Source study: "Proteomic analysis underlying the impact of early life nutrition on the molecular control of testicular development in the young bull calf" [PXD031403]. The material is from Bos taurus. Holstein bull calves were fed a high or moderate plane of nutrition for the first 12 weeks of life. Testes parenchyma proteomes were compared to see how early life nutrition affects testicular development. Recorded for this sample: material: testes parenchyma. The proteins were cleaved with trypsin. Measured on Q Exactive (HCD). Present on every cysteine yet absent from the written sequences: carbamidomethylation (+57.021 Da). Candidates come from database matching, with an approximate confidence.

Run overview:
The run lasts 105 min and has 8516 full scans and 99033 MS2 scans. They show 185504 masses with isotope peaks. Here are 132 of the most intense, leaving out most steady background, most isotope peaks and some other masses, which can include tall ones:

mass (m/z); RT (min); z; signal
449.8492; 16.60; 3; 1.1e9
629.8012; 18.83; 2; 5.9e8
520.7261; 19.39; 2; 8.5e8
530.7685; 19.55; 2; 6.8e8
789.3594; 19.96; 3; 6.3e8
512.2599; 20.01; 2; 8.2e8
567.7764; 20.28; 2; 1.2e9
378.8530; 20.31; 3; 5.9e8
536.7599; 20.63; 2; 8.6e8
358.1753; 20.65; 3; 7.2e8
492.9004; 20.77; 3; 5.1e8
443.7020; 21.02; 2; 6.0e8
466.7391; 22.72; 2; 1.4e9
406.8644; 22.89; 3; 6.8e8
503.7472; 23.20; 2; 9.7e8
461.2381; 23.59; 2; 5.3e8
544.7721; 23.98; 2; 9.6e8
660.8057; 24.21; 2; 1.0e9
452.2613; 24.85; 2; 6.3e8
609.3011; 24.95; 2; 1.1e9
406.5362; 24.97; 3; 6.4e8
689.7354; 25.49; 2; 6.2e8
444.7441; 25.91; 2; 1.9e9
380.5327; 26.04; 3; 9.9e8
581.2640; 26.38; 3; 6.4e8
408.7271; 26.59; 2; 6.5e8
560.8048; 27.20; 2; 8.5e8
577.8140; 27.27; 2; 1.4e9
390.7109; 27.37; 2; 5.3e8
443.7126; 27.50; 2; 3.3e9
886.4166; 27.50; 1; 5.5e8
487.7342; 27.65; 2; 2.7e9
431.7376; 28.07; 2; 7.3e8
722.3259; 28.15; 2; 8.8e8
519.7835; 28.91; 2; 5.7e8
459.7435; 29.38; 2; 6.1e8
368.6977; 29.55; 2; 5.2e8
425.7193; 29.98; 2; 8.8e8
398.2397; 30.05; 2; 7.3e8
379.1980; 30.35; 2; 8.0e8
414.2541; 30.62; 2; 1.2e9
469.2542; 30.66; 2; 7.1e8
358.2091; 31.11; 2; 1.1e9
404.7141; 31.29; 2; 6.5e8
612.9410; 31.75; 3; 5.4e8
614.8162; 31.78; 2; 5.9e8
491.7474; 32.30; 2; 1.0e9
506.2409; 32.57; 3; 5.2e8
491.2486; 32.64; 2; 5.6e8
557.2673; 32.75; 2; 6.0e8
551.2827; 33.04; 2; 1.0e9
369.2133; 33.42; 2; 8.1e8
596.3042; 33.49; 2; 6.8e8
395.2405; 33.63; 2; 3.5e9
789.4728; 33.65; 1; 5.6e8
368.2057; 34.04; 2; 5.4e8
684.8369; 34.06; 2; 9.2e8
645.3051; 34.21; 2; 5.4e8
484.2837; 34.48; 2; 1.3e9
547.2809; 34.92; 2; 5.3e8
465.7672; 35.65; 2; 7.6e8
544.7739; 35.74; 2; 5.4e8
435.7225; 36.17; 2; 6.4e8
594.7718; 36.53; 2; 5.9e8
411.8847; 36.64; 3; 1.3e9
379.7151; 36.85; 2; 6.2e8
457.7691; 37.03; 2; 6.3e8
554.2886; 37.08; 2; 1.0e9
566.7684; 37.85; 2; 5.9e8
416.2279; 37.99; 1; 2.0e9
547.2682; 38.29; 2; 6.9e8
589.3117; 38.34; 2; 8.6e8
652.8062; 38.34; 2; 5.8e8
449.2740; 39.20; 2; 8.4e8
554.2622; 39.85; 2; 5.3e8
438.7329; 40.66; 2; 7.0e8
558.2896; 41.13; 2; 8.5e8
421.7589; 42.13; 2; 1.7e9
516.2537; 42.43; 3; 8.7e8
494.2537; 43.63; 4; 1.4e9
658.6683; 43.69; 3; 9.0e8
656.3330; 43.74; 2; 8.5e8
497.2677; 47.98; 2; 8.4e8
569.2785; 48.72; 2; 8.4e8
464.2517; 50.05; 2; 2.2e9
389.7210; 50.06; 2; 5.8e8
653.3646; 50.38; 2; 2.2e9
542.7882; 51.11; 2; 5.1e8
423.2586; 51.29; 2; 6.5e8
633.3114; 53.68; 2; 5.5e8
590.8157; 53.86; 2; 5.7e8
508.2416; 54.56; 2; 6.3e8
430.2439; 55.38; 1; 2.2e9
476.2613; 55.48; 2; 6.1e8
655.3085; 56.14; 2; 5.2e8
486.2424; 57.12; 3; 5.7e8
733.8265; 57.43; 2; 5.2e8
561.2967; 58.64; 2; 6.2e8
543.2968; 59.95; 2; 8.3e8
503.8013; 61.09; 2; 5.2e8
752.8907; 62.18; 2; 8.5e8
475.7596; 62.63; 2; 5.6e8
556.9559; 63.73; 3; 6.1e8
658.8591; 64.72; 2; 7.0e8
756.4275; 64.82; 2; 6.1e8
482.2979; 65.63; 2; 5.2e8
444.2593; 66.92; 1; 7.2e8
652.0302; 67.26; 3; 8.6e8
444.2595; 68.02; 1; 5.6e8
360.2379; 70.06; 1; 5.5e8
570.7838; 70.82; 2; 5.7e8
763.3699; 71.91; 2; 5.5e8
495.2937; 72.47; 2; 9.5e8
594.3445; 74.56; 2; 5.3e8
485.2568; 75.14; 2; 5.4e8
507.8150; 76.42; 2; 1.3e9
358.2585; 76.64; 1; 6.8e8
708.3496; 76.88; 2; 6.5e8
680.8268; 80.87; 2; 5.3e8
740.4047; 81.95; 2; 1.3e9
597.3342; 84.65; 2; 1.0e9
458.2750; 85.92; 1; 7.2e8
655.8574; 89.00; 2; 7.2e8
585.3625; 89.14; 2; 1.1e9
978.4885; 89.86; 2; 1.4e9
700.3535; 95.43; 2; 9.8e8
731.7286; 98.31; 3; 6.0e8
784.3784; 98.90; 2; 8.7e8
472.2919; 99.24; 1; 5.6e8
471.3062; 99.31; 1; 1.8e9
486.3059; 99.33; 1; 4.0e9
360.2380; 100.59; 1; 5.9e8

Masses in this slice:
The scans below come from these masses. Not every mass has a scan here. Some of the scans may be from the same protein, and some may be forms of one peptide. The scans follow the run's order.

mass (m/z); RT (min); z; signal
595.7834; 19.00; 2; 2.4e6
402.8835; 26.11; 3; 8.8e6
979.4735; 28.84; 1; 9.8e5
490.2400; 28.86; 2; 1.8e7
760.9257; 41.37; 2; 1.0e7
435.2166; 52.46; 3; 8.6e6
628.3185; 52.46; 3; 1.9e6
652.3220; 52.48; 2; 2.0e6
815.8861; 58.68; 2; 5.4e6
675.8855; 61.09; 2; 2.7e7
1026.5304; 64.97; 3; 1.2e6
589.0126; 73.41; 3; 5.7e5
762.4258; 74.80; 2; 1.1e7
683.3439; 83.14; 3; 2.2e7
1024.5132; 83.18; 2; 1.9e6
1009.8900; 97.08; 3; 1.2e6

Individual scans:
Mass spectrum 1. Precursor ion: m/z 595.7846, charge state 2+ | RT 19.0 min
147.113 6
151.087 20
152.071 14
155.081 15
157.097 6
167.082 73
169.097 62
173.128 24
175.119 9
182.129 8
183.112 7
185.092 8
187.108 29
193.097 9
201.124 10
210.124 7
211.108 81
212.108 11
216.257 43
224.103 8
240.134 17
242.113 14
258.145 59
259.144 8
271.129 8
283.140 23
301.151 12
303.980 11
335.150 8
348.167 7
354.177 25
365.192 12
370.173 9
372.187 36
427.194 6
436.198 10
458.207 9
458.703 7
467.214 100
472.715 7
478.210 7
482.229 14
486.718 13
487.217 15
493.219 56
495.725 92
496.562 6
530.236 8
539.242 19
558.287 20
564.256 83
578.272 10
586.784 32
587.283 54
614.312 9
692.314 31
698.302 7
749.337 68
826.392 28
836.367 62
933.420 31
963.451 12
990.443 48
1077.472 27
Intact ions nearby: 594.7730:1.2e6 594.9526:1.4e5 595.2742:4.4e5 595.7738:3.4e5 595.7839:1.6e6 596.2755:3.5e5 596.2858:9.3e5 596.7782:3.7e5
Ions assigned: y1 +R 175.12, y2 +C 335.15, y3 +T 436.20, y4 +G 493.22, y5 +A 564.26, y6 +Q 692.31, y7 +G 749.34, y8 +S 836.37, y9 +P 933.42, y9^2 467.21, y10 +G 990.44, y10^2 495.73, y11 +S 1077.47, y11^2 539.24, b2 +LS 201.12, b3 +G 258.15, y9-18^2 458.21, y9-17^2 458.70, y10-18^2 486.72, y11-18^2 530.24, b2-18 183.11, b3-18 240.13, a2 173.13, internal GP 155.08, internal PS-28 157.10, internal PS-18 167.08, internal PS 185.09, internal SGP-18 224.10, internal SGP 242.11, internal PSGQ 370.17, y10-18^2 M+1 487.22
First choice: LSGPSGQAGTCR
P(correct): 99%
Also possible: none
Source protein: AHNAK nucleoprotein (AHNAK, A0A3Q1NE82)

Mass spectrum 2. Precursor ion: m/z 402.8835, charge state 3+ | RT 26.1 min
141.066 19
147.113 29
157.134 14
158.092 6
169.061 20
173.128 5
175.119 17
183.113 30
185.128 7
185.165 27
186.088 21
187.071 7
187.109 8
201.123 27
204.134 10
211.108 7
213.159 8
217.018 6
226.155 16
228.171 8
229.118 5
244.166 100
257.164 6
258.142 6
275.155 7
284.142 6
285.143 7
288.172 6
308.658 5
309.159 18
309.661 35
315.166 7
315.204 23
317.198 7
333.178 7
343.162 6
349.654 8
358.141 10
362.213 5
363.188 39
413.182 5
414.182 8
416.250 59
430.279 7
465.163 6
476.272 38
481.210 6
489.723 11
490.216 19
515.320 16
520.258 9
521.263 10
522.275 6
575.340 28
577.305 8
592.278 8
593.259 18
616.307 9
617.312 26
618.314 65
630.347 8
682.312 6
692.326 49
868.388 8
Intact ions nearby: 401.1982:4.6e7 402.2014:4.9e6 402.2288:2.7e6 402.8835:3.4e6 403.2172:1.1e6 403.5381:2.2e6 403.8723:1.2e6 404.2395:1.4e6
Ions assigned: y1 +K 147.11, y2 +P 244.17, y3 +A 315.20, y4 +T 416.25, y5 +V 515.32, y6 +D 630.35, b2 +VK 228.17, b6 692.33, y2-18 226.16, internal KGE 315.17, internal GEYD 465.16
First choice: VKGEYDVTAPK
P(correct): 99%
Also possible: none
Source protein: AHNAK nucleoprotein (AHNAK, A0A3Q1NE82)

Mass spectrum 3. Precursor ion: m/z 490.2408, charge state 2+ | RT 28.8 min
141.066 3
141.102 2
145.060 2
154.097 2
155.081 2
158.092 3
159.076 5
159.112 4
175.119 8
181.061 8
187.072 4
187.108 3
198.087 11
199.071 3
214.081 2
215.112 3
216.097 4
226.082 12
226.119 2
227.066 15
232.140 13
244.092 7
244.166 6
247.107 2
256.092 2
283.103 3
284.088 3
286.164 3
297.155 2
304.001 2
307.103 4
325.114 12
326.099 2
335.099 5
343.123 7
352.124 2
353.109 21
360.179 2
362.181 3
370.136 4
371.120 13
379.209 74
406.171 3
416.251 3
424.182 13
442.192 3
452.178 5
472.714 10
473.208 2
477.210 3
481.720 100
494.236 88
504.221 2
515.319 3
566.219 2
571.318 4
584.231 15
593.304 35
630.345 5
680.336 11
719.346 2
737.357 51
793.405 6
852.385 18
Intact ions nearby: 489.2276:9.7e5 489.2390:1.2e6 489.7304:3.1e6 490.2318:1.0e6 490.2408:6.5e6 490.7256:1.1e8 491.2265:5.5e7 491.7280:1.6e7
Against scan 2, this peptide measures about 227.16 Da lighter. Shared peaks include scan 2's y2, y4, y5 and y6.
Ions assigned: y2 +PK 244.17, y4 +TA 416.25, y5 +V 515.32, y6 +D 630.35, y7 +Y 793.41, b2 +GE 187.07, a2 159.08
First choice: GEYDVTAPK
P(correct): 99%
Also possible: none
Source protein: AHNAK nucleoprotein (AHNAK, A0A3Q1NE82)
Probably mixed in: QDGSVDFGR, 2+, precursor 490.72. Ions: y1 175.12, y2 232.14, b2 244.09, y3 379.21, y4 494.24, y5 593.30, y6 680.34, y7 737.36, y8 852.39

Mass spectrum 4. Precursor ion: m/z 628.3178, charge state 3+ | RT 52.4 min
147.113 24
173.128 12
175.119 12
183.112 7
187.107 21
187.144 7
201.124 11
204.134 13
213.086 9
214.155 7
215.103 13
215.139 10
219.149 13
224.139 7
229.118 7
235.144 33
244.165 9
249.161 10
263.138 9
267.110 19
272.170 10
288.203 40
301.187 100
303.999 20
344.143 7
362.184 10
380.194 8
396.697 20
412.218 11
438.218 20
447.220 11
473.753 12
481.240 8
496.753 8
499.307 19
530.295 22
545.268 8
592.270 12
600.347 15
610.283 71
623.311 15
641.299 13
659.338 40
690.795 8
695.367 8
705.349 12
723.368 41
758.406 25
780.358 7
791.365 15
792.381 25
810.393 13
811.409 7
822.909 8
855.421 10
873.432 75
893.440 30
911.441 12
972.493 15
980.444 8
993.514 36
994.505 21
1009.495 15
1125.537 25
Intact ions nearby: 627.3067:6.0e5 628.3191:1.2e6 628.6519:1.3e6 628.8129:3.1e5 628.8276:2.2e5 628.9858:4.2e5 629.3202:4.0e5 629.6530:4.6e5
Ions assigned: y1 +K 147.11, y2 +G 204.13, y3 +P 301.19, y5 +TQ 530.30, y6 +E 659.34, y7 +V 758.41, y8 +D 873.43, y9 +V 972.49, b2 +HE 267.11, b3 +L 380.19, b4 +T 481.24, b5 +E 610.28, b6 +I 723.37, b6^2 362.18, b7 +S 810.39, b8 +T 911.44, b10 +VD 1125.54, y2-17 187.11, y4-17 412.22, y8-18 855.42, b5-18 592.27, b6-18 705.35, b7-18 792.38, b7-18^2 396.70, b8-18 893.44, b8-18^2 447.22, b9-18^2 496.75, internal IS-28 173.13, internal IS-18 183.11, internal LT-28 187.14, internal IS 201.12, internal VD 215.10, internal LT 215.14, internal VE 229.12, internal DVE 344.14
First choice: HELTEISTVDVETQPGK
P(correct): 99%
Also possible: none
Source protein: AHNAK nucleoprotein (AHNAK, A0A3Q1NE82)

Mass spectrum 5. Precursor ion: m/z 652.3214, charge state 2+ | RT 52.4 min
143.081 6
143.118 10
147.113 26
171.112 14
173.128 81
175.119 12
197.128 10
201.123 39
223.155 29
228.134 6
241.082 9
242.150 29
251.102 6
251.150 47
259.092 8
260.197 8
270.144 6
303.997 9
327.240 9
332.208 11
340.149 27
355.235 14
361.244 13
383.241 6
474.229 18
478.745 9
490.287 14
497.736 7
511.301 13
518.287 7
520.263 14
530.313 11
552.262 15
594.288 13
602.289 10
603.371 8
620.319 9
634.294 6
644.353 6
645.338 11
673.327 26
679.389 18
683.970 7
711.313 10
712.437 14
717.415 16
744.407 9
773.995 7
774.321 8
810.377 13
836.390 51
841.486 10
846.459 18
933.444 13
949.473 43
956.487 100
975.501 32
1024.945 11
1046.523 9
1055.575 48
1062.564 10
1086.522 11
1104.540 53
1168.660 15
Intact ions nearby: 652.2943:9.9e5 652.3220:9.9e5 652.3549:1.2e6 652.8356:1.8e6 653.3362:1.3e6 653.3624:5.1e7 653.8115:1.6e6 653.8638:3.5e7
Ions assigned: y1 +K 147.11, y3 +HV 383.24, y4 +F 530.31, y5 +D 645.34, y6 +V 744.41, y8 +PD 956.49, y8^2 478.75, y9^2 +M(ox) 552.26, b2 +LS 201.12, y9-64^2 520.26, a2 173.13, precursor-64^2 620.32, internal PDVDFH 711.31
First choice: LSM(ox)PDVDFHVK
P(correct): 99%
Also possible: none
Source protein: AHNAK nucleoprotein (AHNAK, A0A3Q1NE82)
Probably mixed in: AAVILYAQPSDR, 2+, precursor 652.36. Ions: b2 143.08, y1 175.12, b3 242.15, b4 355.24, y4 474.23, y5 602.29, y6 673.33, y7 836.39, y8 949.47, y9 1062.56

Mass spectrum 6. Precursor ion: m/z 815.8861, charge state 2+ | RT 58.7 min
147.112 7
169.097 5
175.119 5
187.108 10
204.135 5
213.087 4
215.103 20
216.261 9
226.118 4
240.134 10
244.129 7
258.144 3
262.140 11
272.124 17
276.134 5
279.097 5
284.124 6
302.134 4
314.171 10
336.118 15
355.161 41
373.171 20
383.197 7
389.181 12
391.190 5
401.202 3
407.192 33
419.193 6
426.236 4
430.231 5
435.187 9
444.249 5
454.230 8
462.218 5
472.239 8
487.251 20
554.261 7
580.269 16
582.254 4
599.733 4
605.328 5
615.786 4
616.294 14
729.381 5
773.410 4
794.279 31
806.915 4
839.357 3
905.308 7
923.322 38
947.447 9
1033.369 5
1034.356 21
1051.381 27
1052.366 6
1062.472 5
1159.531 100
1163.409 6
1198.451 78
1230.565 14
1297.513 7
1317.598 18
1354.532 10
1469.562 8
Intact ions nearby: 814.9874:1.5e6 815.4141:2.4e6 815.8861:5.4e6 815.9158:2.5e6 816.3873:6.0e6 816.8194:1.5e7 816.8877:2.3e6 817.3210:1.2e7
Ions assigned: y1 +K 147.11, y2 +G 204.14, y4 +PE 430.23, y5 +G 487.25, y6 +E 616.29, y7 +I 729.38, y9 +MS 947.45, y10 +D 1062.47, y11 +P 1159.53, y11^2 580.27, y12 +A 1230.57, y12^2 615.79, y13 +S 1317.60, b2 +VD 215.10, b3 +V 314.17, b4 +S 401.20, b5 +A 472.24, b4-18 383.20, b5-18 454.23, a2 187.11, internal VSA-18 240.13, internal VSA 258.14, internal APD 284.12, internal DVS 302.13, internal DVSA 373.17
First choice: VDVSAPDMSIEGPEGK
P(correct): 99%
Also possible: none
Source protein: AHNAK nucleoprotein (AHNAK, A0A3Q1NE82)

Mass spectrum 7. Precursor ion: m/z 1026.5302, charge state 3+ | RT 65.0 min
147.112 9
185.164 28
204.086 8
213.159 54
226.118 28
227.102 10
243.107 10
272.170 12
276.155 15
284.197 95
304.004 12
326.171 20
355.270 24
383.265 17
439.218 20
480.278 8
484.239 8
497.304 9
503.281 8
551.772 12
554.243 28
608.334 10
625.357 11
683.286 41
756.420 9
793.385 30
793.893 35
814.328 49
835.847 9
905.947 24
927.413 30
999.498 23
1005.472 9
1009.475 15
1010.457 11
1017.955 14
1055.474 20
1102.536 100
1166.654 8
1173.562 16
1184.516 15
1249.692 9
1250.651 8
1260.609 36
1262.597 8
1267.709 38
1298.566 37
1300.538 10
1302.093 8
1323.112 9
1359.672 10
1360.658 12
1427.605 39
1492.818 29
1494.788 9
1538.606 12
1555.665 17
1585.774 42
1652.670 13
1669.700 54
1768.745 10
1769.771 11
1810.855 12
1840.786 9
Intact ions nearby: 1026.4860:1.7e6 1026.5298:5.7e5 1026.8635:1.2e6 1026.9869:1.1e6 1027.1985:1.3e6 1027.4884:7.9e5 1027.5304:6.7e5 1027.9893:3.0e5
Ions assigned: y1 +K 147.11, y5 503.28, y10 1005.47, y11 +P 1102.54, y11^2 551.77, y12 +A 1173.56, y13 +S 1260.61, y14 +V 1359.67, y16 +PE 1585.77, y16^2 793.39, y18 +PQ 1810.86, y18^2 905.95, b13 1166.65, b14 +T 1267.71, b16 +PQ 1492.82, b3-17 226.12, b14-18 1249.69, b14-17 1250.65, b14-18^2 625.36, internal PEV 326.17, internal PEVSA 484.24, y16^2 M+1 793.89
First choice: GGKPGLTVAGSIQTPQPEVSAPSANTEGLEGK
P(correct): 90%
Also possible: none
Source protein: AHNAK nucleoprotein (AHNAK, A0A3Q1NE82)
Probably mixed in: VLAVNQENEQLMEDYEK, 2+, precursor 1026.49. Ions: b2 213.16, y2 276.16, b3 284.20, b4 383.27, y3 439.22, b5 497.30, y4 554.24, y5 683.29, y6 814.33, y7 927.41, y8 1055.47, y9 1184.52, y11 1427.61, y12 1555.67, y13 1669.70

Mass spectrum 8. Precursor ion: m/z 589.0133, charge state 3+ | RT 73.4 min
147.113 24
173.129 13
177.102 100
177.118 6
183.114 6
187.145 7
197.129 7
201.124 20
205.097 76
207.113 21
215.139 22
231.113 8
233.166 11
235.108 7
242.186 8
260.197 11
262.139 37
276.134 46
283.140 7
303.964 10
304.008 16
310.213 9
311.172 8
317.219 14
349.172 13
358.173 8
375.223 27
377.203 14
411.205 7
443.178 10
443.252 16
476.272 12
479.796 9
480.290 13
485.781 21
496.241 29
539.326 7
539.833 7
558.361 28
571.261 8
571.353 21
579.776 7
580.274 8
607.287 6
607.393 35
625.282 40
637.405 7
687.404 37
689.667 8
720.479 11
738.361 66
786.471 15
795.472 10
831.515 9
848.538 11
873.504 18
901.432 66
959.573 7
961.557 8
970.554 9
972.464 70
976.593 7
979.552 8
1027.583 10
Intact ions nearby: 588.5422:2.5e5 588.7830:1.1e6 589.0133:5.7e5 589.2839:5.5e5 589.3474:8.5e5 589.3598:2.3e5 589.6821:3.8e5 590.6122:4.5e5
Ions assigned: y1 +K 147.11, y2 +L 260.20, y3 +G 317.22, y6 +GAL 558.36, y7 +E 687.40, y8 +V 786.47, y9 +S 873.50, y10 +P 970.55, y10^2 485.78, y11 +G 1027.58, b2 +LK 242.19, b6 637.41, b8 +TG 795.47, b10 +PS 979.55, b10-18 961.56
First choice: LKGPQITGPSVEGALGLK
P(correct): 99%
Also possible: none
Source protein: AHNAK nucleoprotein (AHNAK, A0A3Q1NE82)
Probably mixed in: GFAYIEFSDK, 2+, precursor 588.78. Ions: b2 205.10, y2 262.14, b3 276.13, y3 349.17, y4 496.24, y5 625.28, y7 901.43, y8 972.46

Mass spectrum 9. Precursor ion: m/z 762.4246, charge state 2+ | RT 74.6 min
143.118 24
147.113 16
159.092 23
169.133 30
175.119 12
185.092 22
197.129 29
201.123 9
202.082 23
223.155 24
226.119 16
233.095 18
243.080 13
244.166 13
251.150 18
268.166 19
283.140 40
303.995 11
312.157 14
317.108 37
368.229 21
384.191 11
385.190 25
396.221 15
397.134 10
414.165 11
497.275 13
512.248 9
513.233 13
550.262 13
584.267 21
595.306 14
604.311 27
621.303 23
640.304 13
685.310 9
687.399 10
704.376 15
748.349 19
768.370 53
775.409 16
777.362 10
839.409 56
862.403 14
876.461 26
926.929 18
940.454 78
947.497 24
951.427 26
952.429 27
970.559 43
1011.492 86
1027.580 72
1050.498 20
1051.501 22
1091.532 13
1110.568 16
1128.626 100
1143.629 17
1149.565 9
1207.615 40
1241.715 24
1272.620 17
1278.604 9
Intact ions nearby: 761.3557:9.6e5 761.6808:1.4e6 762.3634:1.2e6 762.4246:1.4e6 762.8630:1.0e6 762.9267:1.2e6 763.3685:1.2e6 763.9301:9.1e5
Compared with scan 8, this peptide measures about 241.18 Da lighter. Recurring here: scan 8's y1, y7, y10 and y11. Shifted by that mass: scan 8's b6 to 396.22 (b4 here).
Ions assigned: y1 +K 147.11, y7 687.40, y10 +PSV 970.56, y11 +G 1027.58, y12 +T 1128.63, y13 +I 1241.72, b3 +GPQ 283.14, b4 +I 396.22, b5 +T 497.28, b13 1207.62, a4 368.23
First choice: GPQITGPSVEGALGLK
P(correct): 90%
Also possible: none
Source protein: AHNAK nucleoprotein (AHNAK, A0A3Q1NE82)
Probably mixed in: SNDPVATAFADM(ox)LR, 2+, precursor 762.36. Ions: y1 175.12, b2 202.08, b3 317.11, b4 414.17, b5 513.23, y4 550.26, b6 584.27, y5 621.30, b7 685.31, y6 768.37, y7 839.41, y8 940.45, y9 1011.49, y10 1110.57

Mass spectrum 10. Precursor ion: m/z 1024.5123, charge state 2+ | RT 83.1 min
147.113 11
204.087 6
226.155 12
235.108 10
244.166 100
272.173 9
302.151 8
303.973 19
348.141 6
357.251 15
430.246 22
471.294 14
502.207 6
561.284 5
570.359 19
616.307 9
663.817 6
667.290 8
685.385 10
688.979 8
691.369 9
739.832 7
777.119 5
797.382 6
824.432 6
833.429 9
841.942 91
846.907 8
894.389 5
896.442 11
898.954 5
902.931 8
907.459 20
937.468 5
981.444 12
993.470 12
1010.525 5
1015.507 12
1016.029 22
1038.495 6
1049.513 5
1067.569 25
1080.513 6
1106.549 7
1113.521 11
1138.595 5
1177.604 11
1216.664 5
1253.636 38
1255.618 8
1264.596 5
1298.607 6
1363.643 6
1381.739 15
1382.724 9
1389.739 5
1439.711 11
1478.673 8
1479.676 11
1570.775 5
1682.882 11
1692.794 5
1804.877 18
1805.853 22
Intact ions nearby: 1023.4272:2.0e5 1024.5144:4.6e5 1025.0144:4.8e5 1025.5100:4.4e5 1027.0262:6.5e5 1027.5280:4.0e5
Ions assigned: y1 +K 147.11, y2 +P 244.17, y3 +L 357.25, y4 +N 471.29, y5 +V 570.36, y6 +D 685.39, y10 1067.57, y12 +GE 1253.64, y13 +K 1381.74, y13^2 691.37, y16 +PGF 1682.88, y16^2 841.94, y17^2 +M 907.46, b2 +FS 235.11, b6 667.29, b9 +KGE 981.44, b13 1363.64, b14 +D 1478.67, b14^2 739.83, b17 +VNL 1804.88, b17^2 902.93, y2-18 226.16, y16-17^2 833.43, y17-17^2 898.95, b3-18 348.14, b5-18 502.21, precursor-18^2 1015.51, internal PGF 302.15, internal PGFK 430.25, internal PGFKGE 616.31, b14 M+1 1479.68
First choice: FSMPGFKGEGPEVDVNLPK
P(correct): 99%
Also possible: none
Source protein: AHNAK nucleoprotein (AHNAK, A0A3Q1NE82)

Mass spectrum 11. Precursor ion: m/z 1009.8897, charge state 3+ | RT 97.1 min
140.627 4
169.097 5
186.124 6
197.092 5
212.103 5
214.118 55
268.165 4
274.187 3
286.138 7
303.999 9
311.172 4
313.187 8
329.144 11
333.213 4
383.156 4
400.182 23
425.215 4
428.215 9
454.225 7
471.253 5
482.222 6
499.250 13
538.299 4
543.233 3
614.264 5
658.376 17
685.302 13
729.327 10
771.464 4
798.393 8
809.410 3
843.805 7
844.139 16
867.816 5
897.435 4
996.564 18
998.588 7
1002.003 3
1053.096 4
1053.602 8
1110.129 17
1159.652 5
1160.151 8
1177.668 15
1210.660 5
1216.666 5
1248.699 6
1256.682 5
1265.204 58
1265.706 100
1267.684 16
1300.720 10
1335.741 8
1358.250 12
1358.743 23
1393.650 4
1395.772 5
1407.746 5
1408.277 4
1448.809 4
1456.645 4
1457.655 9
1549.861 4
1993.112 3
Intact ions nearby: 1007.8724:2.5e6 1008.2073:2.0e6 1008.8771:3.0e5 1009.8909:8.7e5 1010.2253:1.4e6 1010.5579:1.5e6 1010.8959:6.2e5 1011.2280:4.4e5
Ions assigned: y3 +SVK 333.21, y6 +PEV 658.38, y7 +L 771.46, y9 +VQ 998.59, y11 +PD 1210.66, y12 +G 1267.68, y13 +K 1395.77, y20^2 996.56, y21^2 +I 1053.10, y22^2 +N 1110.13, y23^2 +V 1159.65, y24^2 +N 1216.67, y25^2 +P 1265.20, y26^2 +A 1300.72, y27^2 +D 1358.25, y28^2 +V 1407.75, b2 +VN 214.12, b3 +V 313.19, b4 +D 428.22, b5 +A 499.25, b8 +PNV 809.41, y25-17^2 1256.68, b2-17 197.09, b5-17 482.22, a2 186.12, a5 471.25, internal AP 169.10, internal PN 212.10, internal VDA 286.14, internal PNV 311.17, internal NVD 329.14, internal NVDA 400.18, internal PNVN 425.22, internal PNVNI 538.30, y21^2 M+1 1053.60, y23^2 M+1 1160.15, y25^2 M+1 1265.71, y27^2 M+1 1358.74
First choice: VNVDAPNVNIGGLAANLKGPDVQLPEVSVK
P(correct): 99%
Also possible: none
Source protein: AHNAK nucleoprotein (AHNAK, A0A3Q1NE82)

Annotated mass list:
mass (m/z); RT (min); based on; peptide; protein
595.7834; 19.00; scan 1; LSGPSGQAGTCR; AHNAK
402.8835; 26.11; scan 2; VKGEYDVTAPK; AHNAK
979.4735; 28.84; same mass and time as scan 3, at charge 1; GEYDVTAPK; AHNAK
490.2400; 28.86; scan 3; GEYDVTAPK; AHNAK
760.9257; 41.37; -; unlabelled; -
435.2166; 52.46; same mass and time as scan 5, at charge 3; LSM(ox)PDVDFHVK; AHNAK
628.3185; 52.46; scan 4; HELTEISTVDVETQPGK; AHNAK
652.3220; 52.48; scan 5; LSM(ox)PDVDFHVK; AHNAK
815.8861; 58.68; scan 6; VDVSAPDMSIEGPEGK; AHNAK
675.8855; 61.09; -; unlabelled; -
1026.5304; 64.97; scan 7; GGKPGLTVAGSIQTPQPEVSAPSANTEGLEGK; AHNAK
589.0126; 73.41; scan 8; LKGPQITGPSVEGALGLK; AHNAK
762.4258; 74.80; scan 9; GPQITGPSVEGALGLK; AHNAK
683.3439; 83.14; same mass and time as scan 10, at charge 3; FSMPGFKGEGPEVDVNLPK; AHNAK
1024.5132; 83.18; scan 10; FSMPGFKGEGPEVDVNLPK; AHNAK
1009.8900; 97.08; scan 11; VNVDAPNVNIGGLAANLKGPDVQLPEVSVK; AHNAK

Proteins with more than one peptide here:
- Scans 1, 2, 3, 4, 5, 6, 7, 8, 9, 10 and 11: 11 peptides of AHNAK nucleoprotein (AHNAK, A0A3Q1NE82). These scans cover residues 188-204, 340-389, 559-570, 666-695, 699-709, 713-723, 787-802 and 1264-1282 of its 5640 residues.